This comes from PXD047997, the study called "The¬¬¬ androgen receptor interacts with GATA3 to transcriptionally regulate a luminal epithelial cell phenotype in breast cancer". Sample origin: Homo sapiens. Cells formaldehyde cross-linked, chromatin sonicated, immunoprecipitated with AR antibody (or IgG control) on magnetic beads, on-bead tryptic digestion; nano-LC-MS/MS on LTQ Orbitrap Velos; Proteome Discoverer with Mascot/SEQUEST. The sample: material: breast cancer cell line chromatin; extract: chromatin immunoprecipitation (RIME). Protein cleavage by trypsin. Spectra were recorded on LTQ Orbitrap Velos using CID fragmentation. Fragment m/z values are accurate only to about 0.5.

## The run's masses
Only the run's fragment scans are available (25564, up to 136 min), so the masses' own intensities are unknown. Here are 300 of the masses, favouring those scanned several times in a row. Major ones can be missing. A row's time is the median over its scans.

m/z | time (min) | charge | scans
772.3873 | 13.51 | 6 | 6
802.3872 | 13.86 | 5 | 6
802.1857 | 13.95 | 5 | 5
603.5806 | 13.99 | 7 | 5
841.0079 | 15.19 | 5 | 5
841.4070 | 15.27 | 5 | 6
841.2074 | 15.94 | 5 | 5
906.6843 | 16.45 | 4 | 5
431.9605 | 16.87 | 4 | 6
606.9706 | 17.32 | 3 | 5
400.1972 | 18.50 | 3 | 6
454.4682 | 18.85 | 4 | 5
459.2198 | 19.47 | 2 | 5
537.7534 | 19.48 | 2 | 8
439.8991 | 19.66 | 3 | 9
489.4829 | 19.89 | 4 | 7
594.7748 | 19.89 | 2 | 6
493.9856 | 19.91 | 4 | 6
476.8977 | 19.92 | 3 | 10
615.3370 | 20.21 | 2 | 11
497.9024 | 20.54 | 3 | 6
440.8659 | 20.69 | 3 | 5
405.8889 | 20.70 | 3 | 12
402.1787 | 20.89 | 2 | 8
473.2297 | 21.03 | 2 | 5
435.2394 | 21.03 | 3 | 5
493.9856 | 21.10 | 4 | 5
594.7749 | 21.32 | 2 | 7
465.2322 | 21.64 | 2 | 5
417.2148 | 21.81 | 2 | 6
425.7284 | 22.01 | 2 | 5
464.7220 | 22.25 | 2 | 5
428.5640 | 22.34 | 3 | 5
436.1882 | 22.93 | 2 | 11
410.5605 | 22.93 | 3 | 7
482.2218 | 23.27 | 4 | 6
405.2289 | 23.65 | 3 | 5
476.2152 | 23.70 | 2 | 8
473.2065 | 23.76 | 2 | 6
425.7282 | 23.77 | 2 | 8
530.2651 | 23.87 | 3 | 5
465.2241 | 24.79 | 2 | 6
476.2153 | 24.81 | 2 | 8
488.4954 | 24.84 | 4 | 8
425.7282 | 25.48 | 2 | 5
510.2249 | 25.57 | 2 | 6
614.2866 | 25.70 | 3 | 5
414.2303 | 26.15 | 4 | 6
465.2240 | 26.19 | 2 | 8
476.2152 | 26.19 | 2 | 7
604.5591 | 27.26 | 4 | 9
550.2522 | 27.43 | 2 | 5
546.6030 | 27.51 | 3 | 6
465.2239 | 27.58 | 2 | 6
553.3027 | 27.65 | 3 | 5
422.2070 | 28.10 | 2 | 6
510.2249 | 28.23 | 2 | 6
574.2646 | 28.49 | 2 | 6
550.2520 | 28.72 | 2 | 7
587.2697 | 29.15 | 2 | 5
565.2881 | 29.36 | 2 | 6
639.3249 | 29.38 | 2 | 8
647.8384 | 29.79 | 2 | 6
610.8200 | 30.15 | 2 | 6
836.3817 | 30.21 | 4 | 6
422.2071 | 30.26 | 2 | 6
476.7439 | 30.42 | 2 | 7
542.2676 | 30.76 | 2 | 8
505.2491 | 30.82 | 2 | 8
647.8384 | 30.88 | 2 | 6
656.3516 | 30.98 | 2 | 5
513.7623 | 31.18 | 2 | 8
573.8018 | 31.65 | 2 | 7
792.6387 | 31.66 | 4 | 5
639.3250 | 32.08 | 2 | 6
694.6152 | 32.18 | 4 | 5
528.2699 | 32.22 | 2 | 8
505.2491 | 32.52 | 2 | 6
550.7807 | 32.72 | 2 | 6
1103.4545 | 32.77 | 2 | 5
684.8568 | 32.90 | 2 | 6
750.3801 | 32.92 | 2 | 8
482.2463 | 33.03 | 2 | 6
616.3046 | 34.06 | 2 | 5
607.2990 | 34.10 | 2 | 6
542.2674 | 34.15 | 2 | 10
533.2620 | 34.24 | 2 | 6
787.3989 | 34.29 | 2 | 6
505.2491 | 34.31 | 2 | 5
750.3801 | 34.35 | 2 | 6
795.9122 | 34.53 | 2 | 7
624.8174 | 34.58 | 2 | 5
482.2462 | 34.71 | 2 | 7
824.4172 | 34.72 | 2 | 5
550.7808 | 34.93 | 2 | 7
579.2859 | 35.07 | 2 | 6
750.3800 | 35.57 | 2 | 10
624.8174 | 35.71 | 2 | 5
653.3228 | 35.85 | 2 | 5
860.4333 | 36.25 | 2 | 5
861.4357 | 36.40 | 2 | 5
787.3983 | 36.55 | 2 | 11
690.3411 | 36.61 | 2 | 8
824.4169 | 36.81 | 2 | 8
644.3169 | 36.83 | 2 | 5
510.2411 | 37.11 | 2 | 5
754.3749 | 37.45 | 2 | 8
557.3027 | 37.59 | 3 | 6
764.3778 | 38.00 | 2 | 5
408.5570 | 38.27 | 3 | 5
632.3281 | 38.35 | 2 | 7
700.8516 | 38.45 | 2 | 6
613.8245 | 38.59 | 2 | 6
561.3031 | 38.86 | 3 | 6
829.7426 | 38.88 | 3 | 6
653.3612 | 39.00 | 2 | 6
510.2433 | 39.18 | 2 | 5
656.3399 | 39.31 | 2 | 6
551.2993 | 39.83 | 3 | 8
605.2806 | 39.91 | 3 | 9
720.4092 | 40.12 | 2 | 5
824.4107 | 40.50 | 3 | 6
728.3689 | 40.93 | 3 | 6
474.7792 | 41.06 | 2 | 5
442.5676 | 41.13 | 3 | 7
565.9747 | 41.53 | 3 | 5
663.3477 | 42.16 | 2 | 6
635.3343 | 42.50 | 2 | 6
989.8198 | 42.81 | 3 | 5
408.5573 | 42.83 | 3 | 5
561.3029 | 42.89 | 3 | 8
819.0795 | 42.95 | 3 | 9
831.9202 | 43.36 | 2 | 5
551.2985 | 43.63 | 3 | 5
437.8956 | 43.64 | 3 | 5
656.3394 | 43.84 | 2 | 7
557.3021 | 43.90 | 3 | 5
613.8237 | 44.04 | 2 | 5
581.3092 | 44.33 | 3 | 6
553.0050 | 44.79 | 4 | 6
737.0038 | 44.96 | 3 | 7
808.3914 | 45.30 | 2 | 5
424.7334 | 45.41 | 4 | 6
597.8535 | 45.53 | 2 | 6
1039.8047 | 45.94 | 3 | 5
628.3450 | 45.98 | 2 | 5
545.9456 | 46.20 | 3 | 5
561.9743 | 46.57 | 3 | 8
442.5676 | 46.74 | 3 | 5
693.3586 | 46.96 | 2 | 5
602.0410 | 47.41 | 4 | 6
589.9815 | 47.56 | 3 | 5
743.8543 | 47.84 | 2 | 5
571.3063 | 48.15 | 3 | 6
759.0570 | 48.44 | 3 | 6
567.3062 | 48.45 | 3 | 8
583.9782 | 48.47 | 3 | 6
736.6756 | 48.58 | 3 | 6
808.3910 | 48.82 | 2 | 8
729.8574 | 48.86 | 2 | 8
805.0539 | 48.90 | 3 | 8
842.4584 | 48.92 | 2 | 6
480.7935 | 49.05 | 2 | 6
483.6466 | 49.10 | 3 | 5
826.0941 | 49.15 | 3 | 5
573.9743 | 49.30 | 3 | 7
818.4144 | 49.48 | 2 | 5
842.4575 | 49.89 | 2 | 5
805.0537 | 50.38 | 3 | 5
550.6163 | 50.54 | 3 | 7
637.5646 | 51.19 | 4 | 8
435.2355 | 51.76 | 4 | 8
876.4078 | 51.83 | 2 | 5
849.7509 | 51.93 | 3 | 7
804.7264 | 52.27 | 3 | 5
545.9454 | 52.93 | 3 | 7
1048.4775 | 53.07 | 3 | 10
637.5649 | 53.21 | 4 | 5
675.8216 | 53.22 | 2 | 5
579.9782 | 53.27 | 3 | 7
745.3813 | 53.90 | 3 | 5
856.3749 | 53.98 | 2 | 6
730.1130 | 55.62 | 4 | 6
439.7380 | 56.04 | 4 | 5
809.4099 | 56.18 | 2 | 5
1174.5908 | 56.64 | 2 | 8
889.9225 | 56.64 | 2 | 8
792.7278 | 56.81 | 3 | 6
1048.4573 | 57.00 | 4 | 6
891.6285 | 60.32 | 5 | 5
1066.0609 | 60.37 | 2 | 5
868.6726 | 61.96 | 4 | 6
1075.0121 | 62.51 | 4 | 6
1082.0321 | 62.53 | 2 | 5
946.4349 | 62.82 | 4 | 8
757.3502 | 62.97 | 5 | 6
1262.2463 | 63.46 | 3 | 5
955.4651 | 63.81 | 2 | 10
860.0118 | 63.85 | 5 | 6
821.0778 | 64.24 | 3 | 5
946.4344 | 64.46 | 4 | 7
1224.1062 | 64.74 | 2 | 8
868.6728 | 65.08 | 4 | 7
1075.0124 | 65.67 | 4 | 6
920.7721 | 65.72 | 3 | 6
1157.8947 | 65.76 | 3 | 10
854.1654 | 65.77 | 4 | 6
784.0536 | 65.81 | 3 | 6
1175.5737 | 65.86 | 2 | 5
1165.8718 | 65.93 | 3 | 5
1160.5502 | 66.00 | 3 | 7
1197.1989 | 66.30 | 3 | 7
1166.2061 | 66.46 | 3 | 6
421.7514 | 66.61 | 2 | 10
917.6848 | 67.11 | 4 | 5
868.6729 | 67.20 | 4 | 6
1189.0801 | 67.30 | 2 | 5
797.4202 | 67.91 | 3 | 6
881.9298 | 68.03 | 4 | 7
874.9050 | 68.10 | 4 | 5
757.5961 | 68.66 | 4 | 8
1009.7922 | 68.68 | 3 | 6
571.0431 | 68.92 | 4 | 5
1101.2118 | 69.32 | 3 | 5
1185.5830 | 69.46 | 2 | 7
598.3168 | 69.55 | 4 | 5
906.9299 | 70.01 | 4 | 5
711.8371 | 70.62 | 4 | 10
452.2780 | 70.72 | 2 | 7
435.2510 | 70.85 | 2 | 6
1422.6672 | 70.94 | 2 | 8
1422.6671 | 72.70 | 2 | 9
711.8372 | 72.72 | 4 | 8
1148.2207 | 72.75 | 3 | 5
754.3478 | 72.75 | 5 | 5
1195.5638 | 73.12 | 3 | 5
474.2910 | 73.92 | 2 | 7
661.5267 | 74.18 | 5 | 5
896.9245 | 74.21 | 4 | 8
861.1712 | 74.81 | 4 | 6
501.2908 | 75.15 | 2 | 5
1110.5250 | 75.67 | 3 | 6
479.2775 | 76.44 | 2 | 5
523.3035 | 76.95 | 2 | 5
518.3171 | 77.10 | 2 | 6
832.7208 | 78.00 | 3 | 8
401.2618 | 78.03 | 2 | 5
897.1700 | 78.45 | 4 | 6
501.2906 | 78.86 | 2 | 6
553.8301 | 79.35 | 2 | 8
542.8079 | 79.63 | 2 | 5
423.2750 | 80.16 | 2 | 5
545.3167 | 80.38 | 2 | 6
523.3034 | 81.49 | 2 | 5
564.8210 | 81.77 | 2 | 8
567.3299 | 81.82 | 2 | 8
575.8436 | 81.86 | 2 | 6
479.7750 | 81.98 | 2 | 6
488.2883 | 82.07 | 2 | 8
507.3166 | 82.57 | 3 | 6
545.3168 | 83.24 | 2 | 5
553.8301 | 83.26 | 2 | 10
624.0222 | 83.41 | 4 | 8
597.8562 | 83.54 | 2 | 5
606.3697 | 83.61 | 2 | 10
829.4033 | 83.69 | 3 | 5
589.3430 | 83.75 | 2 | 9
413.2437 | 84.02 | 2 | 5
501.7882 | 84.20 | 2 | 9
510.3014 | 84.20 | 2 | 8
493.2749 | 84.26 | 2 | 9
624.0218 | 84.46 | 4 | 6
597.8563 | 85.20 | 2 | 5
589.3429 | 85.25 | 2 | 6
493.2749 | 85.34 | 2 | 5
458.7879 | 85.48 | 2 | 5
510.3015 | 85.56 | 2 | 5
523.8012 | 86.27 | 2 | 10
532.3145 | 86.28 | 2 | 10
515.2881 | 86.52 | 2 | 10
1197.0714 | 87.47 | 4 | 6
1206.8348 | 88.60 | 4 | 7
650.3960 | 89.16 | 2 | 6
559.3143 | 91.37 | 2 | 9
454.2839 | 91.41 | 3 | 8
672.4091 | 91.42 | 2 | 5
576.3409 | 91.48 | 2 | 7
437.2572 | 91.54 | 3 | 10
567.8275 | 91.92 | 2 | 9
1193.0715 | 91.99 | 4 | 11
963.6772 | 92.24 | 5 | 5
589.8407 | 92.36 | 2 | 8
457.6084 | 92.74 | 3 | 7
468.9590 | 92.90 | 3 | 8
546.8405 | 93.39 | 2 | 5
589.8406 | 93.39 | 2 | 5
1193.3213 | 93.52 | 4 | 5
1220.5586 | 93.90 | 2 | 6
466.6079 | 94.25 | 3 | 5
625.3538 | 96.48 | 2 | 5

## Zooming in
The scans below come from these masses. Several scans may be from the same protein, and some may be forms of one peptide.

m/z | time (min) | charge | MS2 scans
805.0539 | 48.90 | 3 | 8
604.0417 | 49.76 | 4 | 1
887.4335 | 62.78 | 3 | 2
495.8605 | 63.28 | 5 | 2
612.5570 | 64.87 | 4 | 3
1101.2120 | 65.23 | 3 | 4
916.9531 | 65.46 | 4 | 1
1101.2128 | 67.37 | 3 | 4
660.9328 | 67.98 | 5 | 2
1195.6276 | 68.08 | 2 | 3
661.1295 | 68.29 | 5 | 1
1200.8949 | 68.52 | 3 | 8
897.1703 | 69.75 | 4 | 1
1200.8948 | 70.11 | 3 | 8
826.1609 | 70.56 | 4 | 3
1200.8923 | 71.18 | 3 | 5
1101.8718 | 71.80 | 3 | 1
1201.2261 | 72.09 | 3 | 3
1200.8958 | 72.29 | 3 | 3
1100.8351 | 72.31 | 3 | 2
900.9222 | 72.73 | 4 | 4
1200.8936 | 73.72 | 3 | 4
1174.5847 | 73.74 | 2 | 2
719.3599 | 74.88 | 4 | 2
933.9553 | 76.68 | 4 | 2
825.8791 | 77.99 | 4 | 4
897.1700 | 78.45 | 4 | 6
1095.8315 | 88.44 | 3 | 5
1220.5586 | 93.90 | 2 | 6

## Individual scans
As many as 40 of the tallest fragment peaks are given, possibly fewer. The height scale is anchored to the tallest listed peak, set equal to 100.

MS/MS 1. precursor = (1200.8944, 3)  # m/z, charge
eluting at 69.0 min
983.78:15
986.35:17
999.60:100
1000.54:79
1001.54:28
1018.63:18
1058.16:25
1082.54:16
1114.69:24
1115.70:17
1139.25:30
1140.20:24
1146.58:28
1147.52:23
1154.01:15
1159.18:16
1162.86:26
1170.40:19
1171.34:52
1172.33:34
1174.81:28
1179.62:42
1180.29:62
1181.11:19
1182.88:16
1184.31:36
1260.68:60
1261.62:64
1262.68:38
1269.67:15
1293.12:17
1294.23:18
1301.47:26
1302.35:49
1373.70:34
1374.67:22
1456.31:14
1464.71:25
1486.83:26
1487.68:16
Annotation: 999.60 is y8; 1260.68 is y10; 1373.70 is y11; 1486.83 is y12; 1139.25 is y28³⁺; 1018.63 is b9; 1261.62 is b11; 1058.16 is b18²⁺; 1114.69 is b19²⁺; 1171.34 is b20²⁺; 1146.58 is y9 or b10; 1000.54 is y8 isotope; 1262.68 is b11 isotope; 1374.67 is y11 isotope; 1487.68 is y12 isotope
Potential peptides:
  ADAQQNKFN(deam)KDQQSAFYEILNM(ox)PNLNEEQR	0.20
  ADAQQN(deam)KFNKDQQSAFYEILNM(ox)PNLNEEQR	0.15
  ADAQ(deam)QNKFNKDQQSAFYEILNM(ox)PNLNEEQR	0.05
  ADAQQ(deam)NKFNKDQQSAFYEILNM(ox)PNLNEEQR	0.05
Source protein: Immunoglobulin G-binding protein A (spa, P38507, Staphylococcus aureus), a common contaminant, if the peptide is right

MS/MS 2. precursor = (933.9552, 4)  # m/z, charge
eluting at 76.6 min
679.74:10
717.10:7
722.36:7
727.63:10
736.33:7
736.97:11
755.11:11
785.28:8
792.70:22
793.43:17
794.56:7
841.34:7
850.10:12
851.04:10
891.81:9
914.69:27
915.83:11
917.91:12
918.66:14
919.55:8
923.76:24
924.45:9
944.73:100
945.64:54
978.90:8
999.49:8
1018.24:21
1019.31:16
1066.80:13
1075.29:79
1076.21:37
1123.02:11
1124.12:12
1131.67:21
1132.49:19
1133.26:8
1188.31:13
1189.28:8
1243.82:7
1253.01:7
Annotation: 944.73 is y16²⁺; 1018.24 is y17²⁺; 1075.29 is y18²⁺; 1131.67 is y19²⁺; 755.11 is y19³⁺; 1188.31 is y20²⁺; 1253.01 is y21²⁺; 736.33 is b12²⁺; 850.10 is b14²⁺; 923.76 is b15²⁺; 1243.82 is y21-H2O²⁺
Potential peptides:
  FNKDQQSAFYEILNM(ox)PNLNEEQRN(deam)GFIQSLK	0.55
  FNKDQQSAFYEILNM(ox)PNLNEEQRNGFIQ(deam)SLK	0.10
  FNKDQQSAFYEILNM(ox)PNLN(deam)EEQRNGFIQSLK	0.10
  FNKDQQSAFYEILNM(ox)PN(deam)LNEEQRNGFIQSLK	0.05
Source protein: Immunoglobulin G-binding protein A (spa, P38507, Staphylococcus aureus), a common contaminant

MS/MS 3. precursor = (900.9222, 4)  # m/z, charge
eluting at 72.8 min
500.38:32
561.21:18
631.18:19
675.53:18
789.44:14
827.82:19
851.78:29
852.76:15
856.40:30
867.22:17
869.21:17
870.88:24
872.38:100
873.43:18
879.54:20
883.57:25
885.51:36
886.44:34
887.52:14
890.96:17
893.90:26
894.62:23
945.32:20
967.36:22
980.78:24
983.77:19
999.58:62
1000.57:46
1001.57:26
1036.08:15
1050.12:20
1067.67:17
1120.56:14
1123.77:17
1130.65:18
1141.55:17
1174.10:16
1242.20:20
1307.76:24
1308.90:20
Annotation: 561.21 is y4; 789.44 is y6; 999.58 is y16²⁺; 631.18 is b11²⁺ or y10²⁺
Potential peptides:
  ADAQQNKFNKDQQSAFYEILNM(ox)PNLN(deam)EEQR	0.15
  ADAQQNKFNKDQQSAFYEILN(deam)M(ox)PNLNEEQR	0.10
  ADAQQNKFNKDQQSAFYEILNM(ox)PN(deam)LNEEQR	0.10
  ADAQQN(deam)KFNKDQQSAFYEILNM(ox)PNLNEEQR	0.05
Source protein: Immunoglobulin G-binding protein A (spa, P38507, Staphylococcus aureus), a common contaminant, if the peptide is right

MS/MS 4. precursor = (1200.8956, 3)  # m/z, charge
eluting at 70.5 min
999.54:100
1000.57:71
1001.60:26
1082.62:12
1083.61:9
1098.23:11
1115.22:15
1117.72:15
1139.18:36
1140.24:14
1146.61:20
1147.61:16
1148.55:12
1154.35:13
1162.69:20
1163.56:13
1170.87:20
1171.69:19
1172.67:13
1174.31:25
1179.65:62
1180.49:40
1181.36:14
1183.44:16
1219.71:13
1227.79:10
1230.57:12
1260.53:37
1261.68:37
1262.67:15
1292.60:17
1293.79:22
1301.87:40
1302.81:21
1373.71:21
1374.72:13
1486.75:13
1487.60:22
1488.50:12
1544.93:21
Annotation: 999.54 is y8; 1146.61 is y9; 1260.53 is y10; 1373.71 is y11; 1486.75 is y12; 1487.60 is y24²⁺; 1139.18 is y28³⁺; 1301.87 is b22²⁺; 1292.60 is y21²⁺ or b22-H2O²⁺; 1000.57 is y8 isotope; 1147.61 is y9 isotope; 1374.72 is y11 isotope
Potential peptides:
  ADAQQNKFNKDQQ(deam)SAFYEILNM(ox)PNLNEEQR	0.25
  ADAQQNKFNKDQ(deam)QSAFYEILNM(ox)PNLNEEQR	0.20
  ADAQQNKFNKDQQSAFYEILN(deam)M(ox)PNLNEEQR	0.10
  ADAQQNKFN(deam)KDQQSAFYEILNM(ox)PNLNEEQR	0.10
Source protein: Immunoglobulin G-binding protein A (spa, P38507, Staphylococcus aureus), a common contaminant, if the peptide is right

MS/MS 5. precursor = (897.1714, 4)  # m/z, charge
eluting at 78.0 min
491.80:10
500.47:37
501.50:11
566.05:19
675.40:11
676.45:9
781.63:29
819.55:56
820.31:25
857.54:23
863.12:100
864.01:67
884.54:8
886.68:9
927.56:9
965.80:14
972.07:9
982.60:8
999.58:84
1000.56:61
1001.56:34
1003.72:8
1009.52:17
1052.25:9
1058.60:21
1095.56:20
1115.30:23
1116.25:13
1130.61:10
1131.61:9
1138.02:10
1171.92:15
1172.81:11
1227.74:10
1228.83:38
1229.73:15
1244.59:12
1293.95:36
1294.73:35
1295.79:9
Annotation: 675.40 is y5; 999.58 is y8; 500.47 is y8²⁺; 1130.61 is y9; 566.05 is y9²⁺; 1244.59 is y10; 1058.60 is b18²⁺; 1115.30 is b19²⁺; 1171.92 is b20²⁺; 781.63 is b20³⁺; 1228.83 is b21²⁺; 819.55 is b21³⁺; 1293.95 is b22²⁺; 863.12 is b22³⁺; 1009.52 is b26³⁺; 1095.56 is b28³⁺; 1138.02 is b29³⁺; 884.54 is y7-H2O; 1003.72 is b26-NH3³⁺; 1000.56 is y8 isotope; 1131.61 is y9 isotope
Potential peptides:
  ADAQQN(deam)KFN(deam)KDQQSAFYEILNMPNLNEEQR	0.10
  ADAQQN(deam)KFNKDQQ(deam)SAFYEILNMPNLNEEQR	0.05
  ADAQQN(deam)KFNKDQ(deam)QSAFYEILNMPNLNEEQR	0.05
  ADAQQNKFN(deam)KDQQ(deam)SAFYEILNMPNLNEEQR	0.05
Source protein: Immunoglobulin G-binding protein A (spa, P38507, Staphylococcus aureus), a common contaminant, if the peptide is right

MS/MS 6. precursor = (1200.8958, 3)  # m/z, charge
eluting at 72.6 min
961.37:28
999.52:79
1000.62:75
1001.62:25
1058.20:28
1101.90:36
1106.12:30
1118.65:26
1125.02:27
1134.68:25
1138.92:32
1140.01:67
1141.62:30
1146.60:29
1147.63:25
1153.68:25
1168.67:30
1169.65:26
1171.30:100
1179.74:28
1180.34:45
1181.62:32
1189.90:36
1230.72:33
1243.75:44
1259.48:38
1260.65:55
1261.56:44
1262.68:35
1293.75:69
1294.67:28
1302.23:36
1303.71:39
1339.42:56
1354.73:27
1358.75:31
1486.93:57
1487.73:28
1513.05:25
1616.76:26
Annotation: 1146.60 is y9; 1616.76 is y13; 1171.30 is y19²⁺; 1260.65 is b11; 999.52 is y8 or y16²⁺; 1147.63 is y9 isotope
Potential peptides:
  ADAQQNKFNKDQQSAFYEILN(deam)M(ox)PNLNEEQR	0.15
  ADAQQNKFNKDQQSAFYEILNM(ox)PNLN(deam)EEQR	0.10
  ADAQQNKFNKDQQSAFYEILNM(ox)PN(deam)LNEEQR	0.10
  ADAQQN(deam)KFNKDQQSAFYEILNM(ox)PNLNEEQR	0.05
Source protein: Immunoglobulin G-binding protein A (spa, P38507, Staphylococcus aureus), a common contaminant, if the peptide is right

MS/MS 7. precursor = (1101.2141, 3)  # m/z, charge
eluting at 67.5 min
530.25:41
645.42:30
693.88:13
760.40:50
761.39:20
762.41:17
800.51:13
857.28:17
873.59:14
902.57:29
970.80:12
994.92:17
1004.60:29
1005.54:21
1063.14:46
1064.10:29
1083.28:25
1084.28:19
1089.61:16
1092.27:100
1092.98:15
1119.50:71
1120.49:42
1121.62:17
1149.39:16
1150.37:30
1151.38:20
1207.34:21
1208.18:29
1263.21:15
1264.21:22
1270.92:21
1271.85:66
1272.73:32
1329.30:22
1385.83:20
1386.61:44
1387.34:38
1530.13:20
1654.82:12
Annotation: 530.25 is y5; 645.42 is y6; 760.40 is y7; 873.59 is y8; 1386.61 is y13; 693.88 is y13²⁺; 857.28 is y16²⁺; 1092.27 is y21²⁺; 1149.39 is y22²⁺; 1207.34 is y23²⁺; 994.92 is y28³⁺; 1063.14 is y30³⁺; 1004.60 is b9; 1119.50 is b10; 1271.85 is b24²⁺; 1329.30 is b25²⁺; 1530.13 is b29²⁺; 1005.54 is b9 isotope; 1120.49 is b10 isotope
Potential peptides:
  N(deam)GFIQSLKDDPSQSANVLGEAQKLN(deam)DSQAPK	0.50
  N(deam)GFIQSLKDDPSQSAN(deam)VLGEAQKLNDSQAPK	0.10
  N(deam)GFIQSLKDDPSQSANVLGEAQKLNDSQ(deam)APK	0.10
Source protein: Immunoglobulin G-binding protein A (spa, P38507, Staphylococcus aureus), a common contaminant, if the peptide is right

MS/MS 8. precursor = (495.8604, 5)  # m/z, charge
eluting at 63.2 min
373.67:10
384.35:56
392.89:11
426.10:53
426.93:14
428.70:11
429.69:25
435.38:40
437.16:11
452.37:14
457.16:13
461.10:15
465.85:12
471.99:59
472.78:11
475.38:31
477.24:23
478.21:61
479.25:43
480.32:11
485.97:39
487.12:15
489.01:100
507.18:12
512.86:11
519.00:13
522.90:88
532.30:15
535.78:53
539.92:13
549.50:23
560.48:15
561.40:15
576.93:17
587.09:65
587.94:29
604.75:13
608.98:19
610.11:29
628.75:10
Annotation: 475.38 is y4; 587.09 is y11²⁺; 608.98 is b11²⁺
Potential peptides:
  N(deam)GFIQSLKDDPSQSANLLAEAKK	0.55
Source protein: Immunoglobulin G-binding protein A (spa, P38507, Staphylococcus aureus), a common contaminant, if the peptide is right

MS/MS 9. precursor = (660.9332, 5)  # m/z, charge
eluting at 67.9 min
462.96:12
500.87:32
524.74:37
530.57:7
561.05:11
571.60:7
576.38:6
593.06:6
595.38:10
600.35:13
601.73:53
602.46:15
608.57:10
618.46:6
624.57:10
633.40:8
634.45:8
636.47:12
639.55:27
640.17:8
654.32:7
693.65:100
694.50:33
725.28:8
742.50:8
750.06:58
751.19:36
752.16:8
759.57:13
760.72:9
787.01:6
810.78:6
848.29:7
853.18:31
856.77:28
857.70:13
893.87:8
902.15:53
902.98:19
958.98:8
Annotation: 500.87 is y9²⁺; 693.65 is y13²⁺; 750.06 is y14²⁺; 856.77 is y16²⁺; 571.60 is y16³⁺; 595.38 is y17³⁺; 902.15 is b17²⁺
Potential peptides:
  N(deam)GFIQSLKDDPSQSANVLGEAQKLNDSQAPK	0.55
  NGFIQSLKDDPSQSAN(deam)VLGEAQKLNDSQAPK	0.10
Source protein: Immunoglobulin G-binding protein A (spa, P38507, Staphylococcus aureus), a common contaminant, if the peptide is right

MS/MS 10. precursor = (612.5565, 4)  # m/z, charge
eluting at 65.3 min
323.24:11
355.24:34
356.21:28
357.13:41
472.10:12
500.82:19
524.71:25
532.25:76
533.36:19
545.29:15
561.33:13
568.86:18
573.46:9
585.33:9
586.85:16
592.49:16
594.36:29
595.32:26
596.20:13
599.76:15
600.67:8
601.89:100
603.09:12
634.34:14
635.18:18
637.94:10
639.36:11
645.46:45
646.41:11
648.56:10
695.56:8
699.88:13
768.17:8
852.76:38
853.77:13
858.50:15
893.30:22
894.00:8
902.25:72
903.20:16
Annotation: 532.25 is y5; 645.46 is y6; 323.24 is y6²⁺; 858.50 is y8; 561.33 is b5; 852.76 is b16²⁺; 902.25 is b17²⁺; 533.36 is y5 isotope; 646.41 is y6 isotope
Potential peptides:
  N(deam)GFIQSLKDDPSQSANVLGEAQK	0.80
  NGFIQ(deam)SLKDDPSQSANVLGEAQK	0.05
Source protein: Immunoglobulin G-binding protein A (spa, P38507, Staphylococcus aureus), a common contaminant

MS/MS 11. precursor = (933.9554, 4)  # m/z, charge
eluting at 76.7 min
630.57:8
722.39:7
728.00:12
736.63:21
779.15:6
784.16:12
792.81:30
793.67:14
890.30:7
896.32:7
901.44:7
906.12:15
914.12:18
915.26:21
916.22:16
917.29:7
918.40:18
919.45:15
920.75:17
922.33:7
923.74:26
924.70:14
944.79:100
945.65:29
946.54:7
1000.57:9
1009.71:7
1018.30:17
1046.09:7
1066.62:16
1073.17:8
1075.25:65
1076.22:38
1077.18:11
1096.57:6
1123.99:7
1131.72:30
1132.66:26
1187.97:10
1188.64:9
Annotation: 896.32 is y15²⁺; 944.79 is y16²⁺; 1018.30 is y17²⁺; 1075.25 is y18²⁺; 1131.72 is y19²⁺; 1066.62 is b9; 736.63 is b12²⁺; 923.74 is b15²⁺; 901.44 is b8-H2O
Potential peptides:
  FNKDQQSAFYEILNM(ox)PNLNEEQRN(deam)GFIQSLK	0.55
  FNKDQQSAFYEILNM(ox)PNLNEEQRNGFIQ(deam)SLK	0.10
  FNKDQQSAFYEILNM(ox)PNLN(deam)EEQRNGFIQSLK	0.10
  FNKDQQSAFYEILNM(ox)PN(deam)LNEEQRNGFIQSLK	0.10
Source protein: Immunoglobulin G-binding protein A (spa, P38507, Staphylococcus aureus), a common contaminant, if the peptide is right

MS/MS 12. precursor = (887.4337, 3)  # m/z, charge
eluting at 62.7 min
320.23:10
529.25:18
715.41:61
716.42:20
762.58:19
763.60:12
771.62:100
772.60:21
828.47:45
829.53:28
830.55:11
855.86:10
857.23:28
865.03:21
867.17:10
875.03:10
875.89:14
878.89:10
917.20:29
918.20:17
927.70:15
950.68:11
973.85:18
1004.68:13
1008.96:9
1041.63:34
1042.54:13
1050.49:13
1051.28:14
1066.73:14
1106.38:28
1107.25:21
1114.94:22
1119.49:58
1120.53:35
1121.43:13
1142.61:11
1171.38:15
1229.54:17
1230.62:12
Annotation: none
Potential peptides: no peptide assigned

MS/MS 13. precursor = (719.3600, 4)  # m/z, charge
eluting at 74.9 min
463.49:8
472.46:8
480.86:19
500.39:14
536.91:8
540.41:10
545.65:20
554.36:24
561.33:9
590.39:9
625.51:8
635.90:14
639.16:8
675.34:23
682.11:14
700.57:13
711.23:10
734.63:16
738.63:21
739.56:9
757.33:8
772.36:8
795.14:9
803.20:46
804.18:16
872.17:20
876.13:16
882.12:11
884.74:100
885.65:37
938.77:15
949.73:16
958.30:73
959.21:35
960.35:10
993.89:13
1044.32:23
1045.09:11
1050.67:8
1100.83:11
Annotation: 561.33 is y4; 675.34 is y5; 500.39 is y8²⁺; 625.51 is y10²⁺; 682.11 is y11²⁺; 738.63 is y12²⁺; 803.20 is y13²⁺; 884.74 is y14²⁺; 958.30 is y15²⁺; 639.16 is y15³⁺; 993.89 is y16²⁺; 1050.67 is y17²⁺; 480.86 is b8²⁺; 554.36 is b9²⁺; 635.90 is b10²⁺; 700.57 is b11²⁺; 882.12 is b14²⁺; 938.77 is b15²⁺; 1044.32 is b17²⁺; 1100.83 is b18²⁺; 772.36 is b19³⁺; 757.33 is b6-H2O or b12²⁺
Potential peptides:
  FNKEQQNAFYEILHLPNLNEEQR	0.99
Source protein: Immunoglobulin G-binding protein A (spa, P38507, Staphylococcus aureus), a common contaminant

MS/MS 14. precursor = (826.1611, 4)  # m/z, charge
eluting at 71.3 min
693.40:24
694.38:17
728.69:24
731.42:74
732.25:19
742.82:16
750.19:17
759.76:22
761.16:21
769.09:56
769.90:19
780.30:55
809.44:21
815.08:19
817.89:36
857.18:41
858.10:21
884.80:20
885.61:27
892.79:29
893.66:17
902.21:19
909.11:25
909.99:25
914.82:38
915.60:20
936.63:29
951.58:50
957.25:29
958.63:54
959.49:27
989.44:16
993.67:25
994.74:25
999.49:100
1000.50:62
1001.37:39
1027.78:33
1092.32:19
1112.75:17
Annotation: 857.18 is y16²⁺; 892.79 is y17²⁺; 1092.32 is y21²⁺; 914.82 is y26³⁺
Potential peptides:
  N(deam)GFIQSLKDDPSQSAN(deam)VLGEAQKLNDSQAPK	0.15
  N(deam)GFIQSLKDDPSQSANVLGEAQKLN(deam)DSQAPK	0.10
  NGFIQSLKDDPSQSAN(deam)VLGEAQKLN(deam)DSQAPK	0.05
  N(deam)GFIQSLKDDPSQSANVLGEAQKLNDSQ(deam)APK	0.05
Source protein: Immunoglobulin G-binding protein A (spa, P38507, Staphylococcus aureus), a common contaminant, if the peptide is right

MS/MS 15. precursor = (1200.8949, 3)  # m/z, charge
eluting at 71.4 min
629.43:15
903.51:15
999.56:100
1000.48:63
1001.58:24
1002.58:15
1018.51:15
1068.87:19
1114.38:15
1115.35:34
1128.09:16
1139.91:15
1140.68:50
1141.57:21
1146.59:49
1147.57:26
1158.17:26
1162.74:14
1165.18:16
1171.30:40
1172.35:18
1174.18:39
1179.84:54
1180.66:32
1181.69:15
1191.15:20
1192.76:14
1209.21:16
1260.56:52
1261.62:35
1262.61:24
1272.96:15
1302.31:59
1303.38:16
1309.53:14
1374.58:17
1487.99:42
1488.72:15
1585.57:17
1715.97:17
Annotation: 999.56 is y8; 1260.56 is y10; 1115.35 is y27³⁺; 903.51 is b8; 1018.51 is b9; 1114.38 is b19²⁺; 1171.30 is b20²⁺; 1585.57 is b27²⁺; 1146.59 is y9 or b10; 1000.48 is y8 isotope
Potential peptides:
  ADAQQNKFN(deam)KDQQSAFYEILNM(ox)PNLNEEQR	0.25
  ADAQQN(deam)KFNKDQQSAFYEILNM(ox)PNLNEEQR	0.20
  ADAQ(deam)QNKFNKDQQSAFYEILNM(ox)PNLNEEQR	0.10
  ADAQQ(deam)NKFNKDQQSAFYEILNM(ox)PNLNEEQR	0.10
Source protein: Immunoglobulin G-binding protein A (spa, P38507, Staphylococcus aureus), a common contaminant, if the peptide is right

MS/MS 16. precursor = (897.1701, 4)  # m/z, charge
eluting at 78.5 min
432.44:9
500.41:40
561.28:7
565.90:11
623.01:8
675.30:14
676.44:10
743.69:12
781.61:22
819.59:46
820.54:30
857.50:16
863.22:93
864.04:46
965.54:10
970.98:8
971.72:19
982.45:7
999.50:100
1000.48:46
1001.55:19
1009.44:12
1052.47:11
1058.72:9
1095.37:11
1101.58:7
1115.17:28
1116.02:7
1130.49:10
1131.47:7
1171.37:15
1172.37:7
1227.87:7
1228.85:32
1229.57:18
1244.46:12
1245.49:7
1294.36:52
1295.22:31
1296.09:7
Annotation: 432.44 is y3; 561.28 is y4; 675.30 is y5; 999.50 is y8; 500.41 is y8²⁺; 1130.49 is y9; 565.90 is y9²⁺; 1058.72 is b18²⁺; 1115.17 is b19²⁺; 743.69 is b19³⁺; 1171.37 is b20²⁺; 781.61 is b20³⁺; 1228.85 is b21²⁺; 819.59 is b21³⁺; 1294.36 is b22²⁺; 863.22 is b22³⁺; 1009.44 is b26³⁺; 1052.47 is b27³⁺; 1095.37 is b28³⁺; 623.01 is y10²⁺ or b11-H2O²⁺; 1244.46 is y10 or b11-H2O; 1000.48 is y8 isotope; 1131.47 is y9 isotope
Potential peptides:
  ADAQQN(deam)KFN(deam)KDQQSAFYEILNMPNLNEEQR	0.10
  ADAQQN(deam)KFNKDQQ(deam)SAFYEILNMPNLNEEQR	0.05
  ADAQQN(deam)KFNKDQ(deam)QSAFYEILNMPNLNEEQR	0.05
  ADAQQNKFN(deam)KDQQ(deam)SAFYEILNMPNLNEEQR	0.05
Source protein: Immunoglobulin G-binding protein A (spa, P38507, Staphylococcus aureus), a common contaminant, if the peptide is right

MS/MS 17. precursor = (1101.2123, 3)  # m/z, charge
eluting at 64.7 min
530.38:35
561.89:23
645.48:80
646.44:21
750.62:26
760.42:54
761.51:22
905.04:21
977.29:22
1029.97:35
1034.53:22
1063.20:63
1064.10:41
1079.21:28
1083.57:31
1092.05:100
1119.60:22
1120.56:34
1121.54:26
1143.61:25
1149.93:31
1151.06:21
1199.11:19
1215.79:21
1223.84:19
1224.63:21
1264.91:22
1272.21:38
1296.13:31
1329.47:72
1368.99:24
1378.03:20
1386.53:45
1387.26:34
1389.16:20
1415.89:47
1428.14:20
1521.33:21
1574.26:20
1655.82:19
Annotation: 530.38 is y5; 645.48 is y6; 760.42 is y7; 750.62 is y14²⁺; 1092.05 is y21²⁺; 1149.93 is y22²⁺; 1063.20 is y30³⁺; 1119.60 is b10; 1329.47 is b25²⁺; 1034.53 is y20-H2O²⁺; 1378.03 is b26-H2O²⁺; 1386.53 is y13 or b26²⁺; 646.44 is y6 isotope
Potential peptides:
  N(deam)GFIQSLKDDPSQSANVLGEAQKLN(deam)DSQAPK	0.40
  N(deam)GFIQSLKDDPSQSANVLGEAQ(deam)KLNDSQAPK	0.15
  N(deam)GFIQSLKDDPSQSANVLGEAQKLNDSQ(deam)APK	0.10
  N(deam)GFIQSLKDDPSQSAN(deam)VLGEAQKLNDSQAPK	0.05
Source protein: Immunoglobulin G-binding protein A (spa, P38507, Staphylococcus aureus), a common contaminant, if the peptide is right

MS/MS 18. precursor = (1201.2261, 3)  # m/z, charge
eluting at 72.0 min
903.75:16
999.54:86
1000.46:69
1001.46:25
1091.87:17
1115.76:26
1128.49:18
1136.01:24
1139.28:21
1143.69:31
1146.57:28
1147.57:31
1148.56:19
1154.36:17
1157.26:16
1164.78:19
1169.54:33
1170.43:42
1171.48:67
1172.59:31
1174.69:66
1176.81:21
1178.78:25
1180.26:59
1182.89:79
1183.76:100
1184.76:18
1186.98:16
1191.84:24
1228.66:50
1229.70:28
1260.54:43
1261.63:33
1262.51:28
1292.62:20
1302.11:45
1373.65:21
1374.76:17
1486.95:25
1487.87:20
Annotation: 999.54 is y8; 1146.57 is y9; 1260.54 is y10; 1373.65 is y11; 1170.43 is y19²⁺; 1139.28 is y28³⁺; 1147.57 is b10; 1171.48 is b20²⁺; 1302.11 is b22²⁺; 1000.46 is y8 isotope; 1148.56 is b10 isotope; 1261.63 is y10 isotope; 1374.76 is y11 isotope
Potential peptides:
  ADAQQN(deam)KFN(deam)KDQQSAFYEILNM(ox)PNLNEEQR	0.10
  ADAQ(deam)QN(deam)KFNKDQQSAFYEILNM(ox)PNLNEEQR	0.05
  ADAQ(deam)QNKFN(deam)KDQQSAFYEILNM(ox)PNLNEEQR	0.05
  ADAQQ(deam)N(deam)KFNKDQQSAFYEILNM(ox)PNLNEEQR	0.05
Source protein: Immunoglobulin G-binding protein A (spa, P38507, Staphylococcus aureus), a common contaminant, if the peptide is right

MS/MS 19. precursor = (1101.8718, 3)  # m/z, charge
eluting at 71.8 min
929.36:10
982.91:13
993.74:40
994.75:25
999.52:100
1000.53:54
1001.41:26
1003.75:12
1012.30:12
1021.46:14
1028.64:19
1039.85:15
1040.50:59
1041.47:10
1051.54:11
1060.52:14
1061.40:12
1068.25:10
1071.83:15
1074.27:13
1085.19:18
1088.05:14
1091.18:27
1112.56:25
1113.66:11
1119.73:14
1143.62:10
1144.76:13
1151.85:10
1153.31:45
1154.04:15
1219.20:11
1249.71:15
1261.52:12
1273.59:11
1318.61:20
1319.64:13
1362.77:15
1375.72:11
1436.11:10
Annotation: 999.52 is y8; 1112.56 is y9; 1249.71 is y10; 1362.77 is y11; 993.74 is y16²⁺; 1318.61 is b11; 1153.31 is b19²⁺; 1000.53 is y8 isotope; 1113.66 is y9 isotope; 1319.64 is b11 isotope
Potential peptides:
  ADNKFNKEQQN(deam)AFYEILHLPNLNEEQR	0.35
  ADN(deam)KFNKEQQNAFYEILHLPNLNEEQR	0.10
  ADNKFN(deam)KEQQNAFYEILHLPNLNEEQR	0.05
Source protein: Immunoglobulin G-binding protein A (spa, P38507, Staphylococcus aureus), a common contaminant, if the peptide is right

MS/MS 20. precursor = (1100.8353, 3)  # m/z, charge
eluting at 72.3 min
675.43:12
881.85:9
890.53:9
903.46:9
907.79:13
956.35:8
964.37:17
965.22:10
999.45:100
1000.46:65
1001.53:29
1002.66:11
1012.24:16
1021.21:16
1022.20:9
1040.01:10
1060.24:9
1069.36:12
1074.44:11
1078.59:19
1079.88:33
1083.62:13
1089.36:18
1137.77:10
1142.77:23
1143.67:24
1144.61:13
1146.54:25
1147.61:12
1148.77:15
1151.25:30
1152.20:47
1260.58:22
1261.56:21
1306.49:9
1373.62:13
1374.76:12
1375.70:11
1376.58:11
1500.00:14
Annotation: 675.43 is y5; 999.45 is y8; 1146.54 is y9; 1260.58 is y10; 1373.62 is y11; 964.37 is b16²⁺; 1021.21 is b17²⁺; 1151.25 is b19²⁺; 1500.00 is b25²⁺ or y24²⁺; 1000.46 is y8 isotope; 1147.61 is y9 isotope; 1261.56 is y10 isotope; 1374.76 is y11 isotope
Potential peptides:
  ADN(deam)NFNKEQQNAFYEILNM(ox)PNLNEEQR	0.25
  ADNNFNKEQQN(deam)AFYEILNM(ox)PNLNEEQR	0.15
  ADNN(deam)FNKEQQNAFYEILNM(ox)PNLNEEQR	0.15
  ADNNFN(deam)KEQQNAFYEILNM(ox)PNLNEEQR	0.10
Source protein: Immunoglobulin G-binding protein A (spa, P38507, Staphylococcus aureus), a common contaminant, if the peptide is right

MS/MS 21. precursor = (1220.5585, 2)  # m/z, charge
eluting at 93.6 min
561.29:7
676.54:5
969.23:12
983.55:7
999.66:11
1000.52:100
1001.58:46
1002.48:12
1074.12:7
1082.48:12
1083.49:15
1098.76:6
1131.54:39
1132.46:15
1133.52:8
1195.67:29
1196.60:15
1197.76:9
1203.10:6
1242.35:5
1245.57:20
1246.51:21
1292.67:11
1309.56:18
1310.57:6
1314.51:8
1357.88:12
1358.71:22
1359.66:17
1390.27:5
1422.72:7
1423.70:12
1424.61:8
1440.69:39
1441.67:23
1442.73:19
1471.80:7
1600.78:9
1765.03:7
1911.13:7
Annotation: 561.29 is y4; 1000.52 is y8; 1131.54 is y9; 1245.57 is y10; 1358.71 is y11; 1471.80 is y12; 1600.78 is y13; 969.23 is b8; 1082.48 is b9; 1195.67 is b10; 1309.56 is b11; 1440.69 is b12; 1765.03 is b15; 983.55 is y8-NH3; 1292.67 is b11-NH3; 1422.72 is b12-H2O; 1423.70 is b12-NH3; 1001.58 is y8 isotope; 1132.46 is y9 isotope; 1196.60 is b10 isotope; 1310.57 is b11 isotope; 1359.66 is y11 isotope; 1424.61 is b12-NH3 isotope; 1441.67 is b12 isotope
Potential peptides:
  DQQSAFYEILNMPNLN(deam)EEQR	0.85
  DQQSAFYEILNMPNLNEEQ(deam)R	0.05
  DQQSAFYEILNMPN(deam)LNEEQR	0.05
Source protein: Immunoglobulin G-binding protein A (spa, P38507, Staphylococcus aureus), a common contaminant

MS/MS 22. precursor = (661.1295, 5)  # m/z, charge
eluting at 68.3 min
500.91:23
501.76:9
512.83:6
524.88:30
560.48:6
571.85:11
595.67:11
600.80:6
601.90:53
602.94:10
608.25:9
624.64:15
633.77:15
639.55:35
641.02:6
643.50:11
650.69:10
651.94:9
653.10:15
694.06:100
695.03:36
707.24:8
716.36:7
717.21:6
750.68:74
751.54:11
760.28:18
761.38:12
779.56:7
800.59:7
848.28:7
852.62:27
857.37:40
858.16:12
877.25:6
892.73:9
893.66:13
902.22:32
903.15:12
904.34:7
Annotation: 760.28 is y7; 600.80 is y11²⁺; 694.06 is y13²⁺; 750.68 is y14²⁺; 857.37 is y16²⁺; 571.85 is y16³⁺; 892.73 is y17²⁺; 624.64 is y18³⁺; 560.48 is b10²⁺; 716.36 is b13²⁺; 852.62 is b16²⁺; 902.22 is b17²⁺
Potential peptides:
  N(deam)GFIQSLKDDPSQSANVLGEAQKLN(deam)DSQAPK	0.30
  N(deam)GFIQSLKDDPSQSANVLGEAQKLNDSQ(deam)APK	0.15
  N(deam)GFIQSLKDDPSQSANVLGEAQ(deam)KLNDSQAPK	0.10
  NGFIQSLKDDPSQSAN(deam)VLGEAQKLN(deam)DSQAPK	0.05
Source protein: Immunoglobulin G-binding protein A (spa, P38507, Staphylococcus aureus), a common contaminant, if the peptide is right

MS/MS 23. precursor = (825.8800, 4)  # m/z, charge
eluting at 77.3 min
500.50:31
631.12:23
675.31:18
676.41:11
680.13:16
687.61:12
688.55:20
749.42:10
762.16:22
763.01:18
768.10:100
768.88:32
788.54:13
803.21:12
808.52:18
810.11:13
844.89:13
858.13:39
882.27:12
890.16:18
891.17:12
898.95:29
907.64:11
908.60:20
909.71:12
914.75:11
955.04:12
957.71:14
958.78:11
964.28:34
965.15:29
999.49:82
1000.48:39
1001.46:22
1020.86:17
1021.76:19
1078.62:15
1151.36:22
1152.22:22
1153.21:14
Annotation: 675.31 is y5; 788.54 is y6; 999.49 is y8; 500.50 is y8²⁺; 808.52 is y13²⁺; 890.16 is y14²⁺; 688.55 is b12²⁺; 762.16 is b13²⁺; 964.28 is b16²⁺; 1020.86 is b17²⁺; 1151.36 is b19²⁺; 898.95 is b15-H2O²⁺; 1000.48 is y8 isotope
Potential peptides:
  ADNNFNKEQQN(deam)AFYEILNM(ox)PNLNEEQR	0.25
  ADNNFNKEQQ(deam)NAFYEILNM(ox)PNLNEEQR	0.10
  ADNNFNKEQ(deam)QNAFYEILNM(ox)PNLNEEQR	0.10
  ADNNFNKEQQNAFYEILNM(ox)PNLNEEQR picked at isotope +1	0.10
Source protein: Immunoglobulin G-binding protein A (spa, P38507, Staphylococcus aureus), a common contaminant, if the peptide is right

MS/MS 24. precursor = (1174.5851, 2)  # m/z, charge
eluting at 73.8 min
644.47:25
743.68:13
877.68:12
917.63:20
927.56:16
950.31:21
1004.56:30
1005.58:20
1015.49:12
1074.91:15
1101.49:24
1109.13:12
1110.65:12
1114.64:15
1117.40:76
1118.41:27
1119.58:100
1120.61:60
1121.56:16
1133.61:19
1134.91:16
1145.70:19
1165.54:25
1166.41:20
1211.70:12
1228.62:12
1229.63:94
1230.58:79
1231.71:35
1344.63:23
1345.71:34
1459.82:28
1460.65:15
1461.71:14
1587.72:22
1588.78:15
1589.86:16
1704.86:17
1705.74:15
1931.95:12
Annotation: 644.47 is y6; 917.63 is y9; 1229.63 is y12; 1344.63 is y13; 1459.82 is y14; 1587.72 is y15; 1015.49 is y19²⁺; 1117.40 is y21²⁺; 1004.56 is b9; 1119.58 is b10; 1704.86 is b16; 1114.64 is y11-H2O; 1211.70 is y12-H2O; 1101.49 is b10-H2O; 1165.54 is p-H2O²⁺; 1005.58 is b9 isotope; 1120.61 is b10 isotope; 1230.58 is y12 isotope; 1460.65 is y14 isotope; 1588.78 is y15 isotope; 1705.74 is b16 isotope
Potential peptides:
  N(deam)GFIQSLKDDPSQSAN(deam)LLAEAK	0.65
  NGFIQ(deam)SLKDDPSQSAN(deam)LLAEAK	0.20
Source protein: Immunoglobulin G-binding protein A (spa, P38507, Staphylococcus aureus), a common contaminant

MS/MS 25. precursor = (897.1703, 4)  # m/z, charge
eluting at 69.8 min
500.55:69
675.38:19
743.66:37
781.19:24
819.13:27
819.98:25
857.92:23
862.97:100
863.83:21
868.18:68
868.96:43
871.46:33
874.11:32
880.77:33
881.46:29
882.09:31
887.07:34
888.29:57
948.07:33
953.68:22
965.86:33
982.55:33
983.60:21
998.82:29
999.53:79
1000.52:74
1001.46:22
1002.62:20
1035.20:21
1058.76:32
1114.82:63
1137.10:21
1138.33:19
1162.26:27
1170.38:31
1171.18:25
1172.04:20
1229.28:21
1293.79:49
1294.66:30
Annotation: none
Potential peptides: unknown

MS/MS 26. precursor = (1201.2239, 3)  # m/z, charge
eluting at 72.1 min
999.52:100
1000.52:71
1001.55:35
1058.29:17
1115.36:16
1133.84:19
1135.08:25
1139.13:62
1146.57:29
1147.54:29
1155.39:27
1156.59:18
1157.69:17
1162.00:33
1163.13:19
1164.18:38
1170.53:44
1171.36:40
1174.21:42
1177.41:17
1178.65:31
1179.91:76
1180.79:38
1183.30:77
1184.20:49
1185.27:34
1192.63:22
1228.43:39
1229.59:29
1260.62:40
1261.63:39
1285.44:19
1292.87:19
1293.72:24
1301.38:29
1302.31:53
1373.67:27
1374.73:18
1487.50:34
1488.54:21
Annotation: 999.52 is y8; 1146.57 is y9; 1260.62 is y10; 1373.67 is y11; 1170.53 is y19²⁺; 1487.50 is y24²⁺; 1115.36 is b19²⁺; 1302.31 is b22²⁺; 1228.43 is y20²⁺ or b21²⁺; 1000.52 is y8 isotope; 1261.63 is y10 isotope; 1374.73 is y11 isotope
Potential peptides:
  ADAQQN(deam)KFN(deam)KDQQSAFYEILNM(ox)PNLNEEQR	0.15
  ADAQ(deam)QNKFN(deam)KDQQSAFYEILNM(ox)PNLNEEQR	0.10
  ADAQQ(deam)NKFN(deam)KDQQSAFYEILNM(ox)PNLNEEQR	0.05
  ADAQ(deam)QN(deam)KFNKDQQSAFYEILNM(ox)PNLNEEQR	0.05
Source protein: Immunoglobulin G-binding protein A (spa, P38507, Staphylococcus aureus), a common contaminant, if the peptide is right

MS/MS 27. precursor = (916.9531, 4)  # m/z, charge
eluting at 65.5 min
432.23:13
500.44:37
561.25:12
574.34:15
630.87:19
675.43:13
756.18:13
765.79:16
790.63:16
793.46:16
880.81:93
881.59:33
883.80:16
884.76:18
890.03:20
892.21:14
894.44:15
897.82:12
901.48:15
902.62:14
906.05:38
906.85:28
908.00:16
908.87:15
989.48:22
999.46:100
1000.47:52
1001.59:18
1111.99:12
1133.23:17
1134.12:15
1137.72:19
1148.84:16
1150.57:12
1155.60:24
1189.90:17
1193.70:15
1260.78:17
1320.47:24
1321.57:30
Annotation: none
Potential peptides: not identified

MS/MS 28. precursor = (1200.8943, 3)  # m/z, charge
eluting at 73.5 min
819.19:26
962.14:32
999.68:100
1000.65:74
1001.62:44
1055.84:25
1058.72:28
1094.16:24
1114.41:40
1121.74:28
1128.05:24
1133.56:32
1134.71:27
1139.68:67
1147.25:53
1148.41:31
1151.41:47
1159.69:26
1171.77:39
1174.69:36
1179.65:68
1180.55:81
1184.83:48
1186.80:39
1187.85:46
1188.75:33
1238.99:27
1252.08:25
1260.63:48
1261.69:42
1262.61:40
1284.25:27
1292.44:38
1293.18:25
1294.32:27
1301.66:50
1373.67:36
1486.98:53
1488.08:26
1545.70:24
Annotation: 999.68 is y8; 1260.63 is y10; 1373.67 is y11; 1486.98 is y12; 1292.44 is y21²⁺; 1114.41 is b19²⁺; 819.19 is b21³⁺; 1301.66 is b22²⁺; 1000.65 is y8 isotope; 1488.08 is y12 isotope
Potential peptides:
  ADAQQNKFN(deam)KDQQSAFYEILNM(ox)PNLNEEQR	0.10
  ADAQQN(deam)KFNKDQQSAFYEILNM(ox)PNLNEEQR	0.10
  ADAQQNKFNKDQQ(deam)SAFYEILNM(ox)PNLNEEQR	0.10
  ADAQQNKFNKDQ(deam)QSAFYEILNM(ox)PNLNEEQR	0.10
Source protein: Immunoglobulin G-binding protein A (spa, P38507, Staphylococcus aureus), a common contaminant, if the peptide is right

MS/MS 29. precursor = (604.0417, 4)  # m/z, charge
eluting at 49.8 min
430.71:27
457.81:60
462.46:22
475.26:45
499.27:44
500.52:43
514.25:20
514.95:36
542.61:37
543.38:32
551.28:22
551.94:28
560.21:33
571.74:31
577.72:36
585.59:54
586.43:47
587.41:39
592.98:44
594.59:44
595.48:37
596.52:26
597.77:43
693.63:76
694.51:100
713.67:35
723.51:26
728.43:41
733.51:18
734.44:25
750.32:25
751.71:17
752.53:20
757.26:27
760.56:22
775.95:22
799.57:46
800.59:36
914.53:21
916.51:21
Annotation: 760.56 is y7; 750.32 is y14²⁺; 571.74 is y16³⁺; 914.53 is b9; 542.61 is b11²⁺
Potential peptides:
  DDPSQSANVLGEAQKLN(deam)DSQAPK	0.40
  DDPSQSANVLGEAQKLNDSQ(deam)APK	0.20
  DDPSQSANVLGEAQ(deam)KLNDSQAPK	0.20
Source protein: Immunoglobulin G-binding protein A (spa, P38507, Staphylococcus aureus), a common contaminant, if the peptide is right

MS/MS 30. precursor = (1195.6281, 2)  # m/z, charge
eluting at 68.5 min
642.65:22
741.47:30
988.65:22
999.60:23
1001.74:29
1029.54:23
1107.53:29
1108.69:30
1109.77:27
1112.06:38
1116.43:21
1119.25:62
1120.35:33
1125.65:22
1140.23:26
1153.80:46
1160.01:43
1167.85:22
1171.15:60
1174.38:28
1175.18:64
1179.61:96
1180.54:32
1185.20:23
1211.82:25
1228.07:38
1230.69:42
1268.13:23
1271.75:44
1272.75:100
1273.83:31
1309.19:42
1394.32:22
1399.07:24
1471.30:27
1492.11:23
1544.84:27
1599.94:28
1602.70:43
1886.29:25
Annotation: 988.65 is y9; 1174.38 is y11; 1271.75 is y12; 1119.25 is b10; 1471.30 is b14-H2O; 1120.35 is b10 isotope
Potential peptides:
  N(deam)GFIQSLKDDPSVSKEILAEAK	0.55
Source protein: Immunoglobulin G-binding protein A (spa, P38507, Staphylococcus aureus), a common contaminant, if the peptide is right

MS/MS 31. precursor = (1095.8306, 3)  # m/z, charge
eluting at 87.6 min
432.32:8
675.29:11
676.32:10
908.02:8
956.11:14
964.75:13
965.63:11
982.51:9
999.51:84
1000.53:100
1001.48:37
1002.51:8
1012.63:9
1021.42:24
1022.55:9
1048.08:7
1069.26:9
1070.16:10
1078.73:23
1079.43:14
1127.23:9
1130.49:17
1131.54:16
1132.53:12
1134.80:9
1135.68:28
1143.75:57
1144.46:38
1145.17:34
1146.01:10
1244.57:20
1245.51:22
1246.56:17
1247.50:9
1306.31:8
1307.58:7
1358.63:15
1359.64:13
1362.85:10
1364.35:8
Annotation: 432.32 is y3; 675.29 is y5; 999.51 is y8; 1130.49 is y9; 1245.51 is y10; 1358.63 is y11; 956.11 is y15²⁺; 1362.85 is y22²⁺; 908.02 is b15²⁺; 964.75 is b16²⁺; 1021.42 is b17²⁺; 1078.73 is b18²⁺; 1143.75 is b19²⁺; 1306.31 is b22²⁺; 982.51 is y16-H2O²⁺ or y8-NH3; 1246.56 is y10 isotope; 1359.64 is y11 isotope
Potential peptides:
  ADNNFNKEQQN(deam)AFYEILN(deam)MPNLNEEQR	0.10
  ADNNFNKEQQN(deam)AFYEILNMPN(deam)LNEEQR	0.05
  ADNNFNKEQQ(deam)NAFYEILN(deam)MPNLNEEQR	0.05
  ADNNFNKEQ(deam)QNAFYEILN(deam)MPNLNEEQR	0.05
Source protein: Immunoglobulin G-binding protein A (spa, P38507, Staphylococcus aureus), a common contaminant, if the peptide is right

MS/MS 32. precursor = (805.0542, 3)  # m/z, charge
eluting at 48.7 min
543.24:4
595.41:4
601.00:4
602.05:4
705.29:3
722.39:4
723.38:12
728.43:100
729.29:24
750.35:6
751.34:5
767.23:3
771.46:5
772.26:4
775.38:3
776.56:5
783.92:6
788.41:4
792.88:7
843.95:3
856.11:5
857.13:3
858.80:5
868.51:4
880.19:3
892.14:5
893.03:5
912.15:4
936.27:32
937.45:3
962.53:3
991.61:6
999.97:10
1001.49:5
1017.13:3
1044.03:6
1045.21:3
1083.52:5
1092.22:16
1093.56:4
Annotation: 1001.49 is y9; 601.00 is y11²⁺; 750.35 is y14²⁺; 936.27 is y18²⁺; 999.97 is y19²⁺; 1092.22 is y21²⁺; 728.43 is y21³⁺; 543.24 is b5
Potential peptides:
  DDPSQSANVLGEAQKLN(deam)DSQAPK	0.45
  DDPSQSANVLGEAQKLNDSQ(deam)APK	0.20
  DDPSQSANVLGEAQ(deam)KLNDSQAPK	0.15
Source protein: Immunoglobulin G-binding protein A (spa, P38507, Staphylococcus aureus), a common contaminant, if the peptide is right

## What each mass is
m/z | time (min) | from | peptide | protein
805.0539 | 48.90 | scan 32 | DDPSQSANVLGEAQKLN(deam)DSQAPK (only a guess) | spa of Staphylococcus aureus, a contaminant, if the peptide is right
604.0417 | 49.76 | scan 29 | DDPSQSANVLGEAQKLN(deam)DSQAPK (only a guess) | spa of Staphylococcus aureus, a contaminant, if the peptide is right
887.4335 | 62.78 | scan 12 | no label | -
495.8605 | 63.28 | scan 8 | N(deam)GFIQSLKDDPSQSANLLAEAKK (uncertain) | spa of Staphylococcus aureus, a contaminant, if the peptide is right
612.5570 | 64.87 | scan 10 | N(deam)GFIQSLKDDPSQSANVLGEAQK (site uncertain) | spa of Staphylococcus aureus, a contaminant
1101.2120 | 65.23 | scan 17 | N(deam)GFIQSLKDDPSQSANVLGEAQKLN(deam)DSQAPK (only a guess) | spa of Staphylococcus aureus, a contaminant, if the peptide is right
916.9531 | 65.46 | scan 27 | no label | -
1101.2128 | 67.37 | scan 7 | N(deam)GFIQSLKDDPSQSANVLGEAQKLN(deam)DSQAPK (uncertain) | spa of Staphylococcus aureus, a contaminant, if the peptide is right
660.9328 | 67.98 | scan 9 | N(deam)GFIQSLKDDPSQSANVLGEAQKLNDSQAPK (uncertain) | spa of Staphylococcus aureus, a contaminant, if the peptide is right
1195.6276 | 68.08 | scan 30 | N(deam)GFIQSLKDDPSVSKEILAEAK (uncertain) | spa of Staphylococcus aureus, a contaminant, if the peptide is right
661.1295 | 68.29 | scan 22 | N(deam)GFIQSLKDDPSQSANVLGEAQKLN(deam)DSQAPK (only a guess) | spa of Staphylococcus aureus, a contaminant, if the peptide is right
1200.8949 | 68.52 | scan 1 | ADAQQNKFN(deam)KDQQSAFYEILNM(ox)PNLNEEQR (only a guess) | spa of Staphylococcus aureus, a contaminant, if the peptide is right
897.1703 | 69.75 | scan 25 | no label | -
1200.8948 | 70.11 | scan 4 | ADAQQNKFNKDQQ(deam)SAFYEILNM(ox)PNLNEEQR (only a guess) | spa of Staphylococcus aureus, a contaminant, if the peptide is right
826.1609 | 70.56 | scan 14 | N(deam)GFIQSLKDDPSQSAN(deam)VLGEAQKLNDSQAPK (only a guess) | spa of Staphylococcus aureus, a contaminant, if the peptide is right
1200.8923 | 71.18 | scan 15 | ADAQQNKFN(deam)KDQQSAFYEILNM(ox)PNLNEEQR (only a guess) | spa of Staphylococcus aureus, a contaminant, if the peptide is right
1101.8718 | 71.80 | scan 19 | ADNKFNKEQQN(deam)AFYEILHLPNLNEEQR (only a guess) | spa of Staphylococcus aureus, a contaminant, if the peptide is right
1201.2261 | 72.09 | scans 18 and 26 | ADAQQN(deam)KFN(deam)KDQQSAFYEILNM(ox)PNLNEEQR (only a guess) | spa of Staphylococcus aureus, a contaminant, if the peptide is right
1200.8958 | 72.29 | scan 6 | ADAQQNKFNKDQQSAFYEILN(deam)M(ox)PNLNEEQR (only a guess) | spa of Staphylococcus aureus, a contaminant, if the peptide is right
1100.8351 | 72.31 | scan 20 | ADN(deam)NFNKEQQNAFYEILNM(ox)PNLNEEQR (only a guess) | spa of Staphylococcus aureus, a contaminant, if the peptide is right
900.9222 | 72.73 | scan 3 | ADAQQNKFNKDQQSAFYEILNM(ox)PNLN(deam)EEQR (only a guess) | spa of Staphylococcus aureus, a contaminant, if the peptide is right
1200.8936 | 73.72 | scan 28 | ADAQQNKFN(deam)KDQQSAFYEILNM(ox)PNLNEEQR (only a guess) | spa of Staphylococcus aureus, a contaminant, if the peptide is right
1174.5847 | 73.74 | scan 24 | N(deam)GFIQSLKDDPSQSAN(deam)LLAEAK (site uncertain) | spa of Staphylococcus aureus, a contaminant
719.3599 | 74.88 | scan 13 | FNKEQQNAFYEILHLPNLNEEQR | spa of Staphylococcus aureus, a contaminant
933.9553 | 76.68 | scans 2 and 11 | FNKDQQSAFYEILNM(ox)PNLNEEQRN(deam)GFIQSLK (site uncertain) | spa of Staphylococcus aureus, a contaminant
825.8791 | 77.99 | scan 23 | ADNNFNKEQQN(deam)AFYEILNM(ox)PNLNEEQR (only a guess) | spa of Staphylococcus aureus, a contaminant, if the peptide is right
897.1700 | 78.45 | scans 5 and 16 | ADAQQN(deam)KFN(deam)KDQQSAFYEILNMPNLNEEQR (only a guess) | spa of Staphylococcus aureus, a contaminant, if the peptide is right
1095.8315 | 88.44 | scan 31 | ADNNFNKEQQN(deam)AFYEILN(deam)MPNLNEEQR (only a guess) | spa of Staphylococcus aureus, a contaminant, if the peptide is right
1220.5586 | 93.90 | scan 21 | DQQSAFYEILNMPNLN(deam)EEQR (site uncertain) | spa of Staphylococcus aureus, a contaminant

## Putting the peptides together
- Scans 2, 10, 13, 21 and 24: 5 peptides of Immunoglobulin G-binding protein A (spa, P38507, Staphylococcus aureus), a common contaminant. These scans cover residues 62-84, 100-130, 181-202 and 216-238 of its 508 residues. Scans 1, 3, 4, 5, 6, 7, 8, 9, 11, 14, 15, 16, 17, 18, 19, 20, 22, 23, 26, 28, 29, 30, 31 and 32 may belong here too.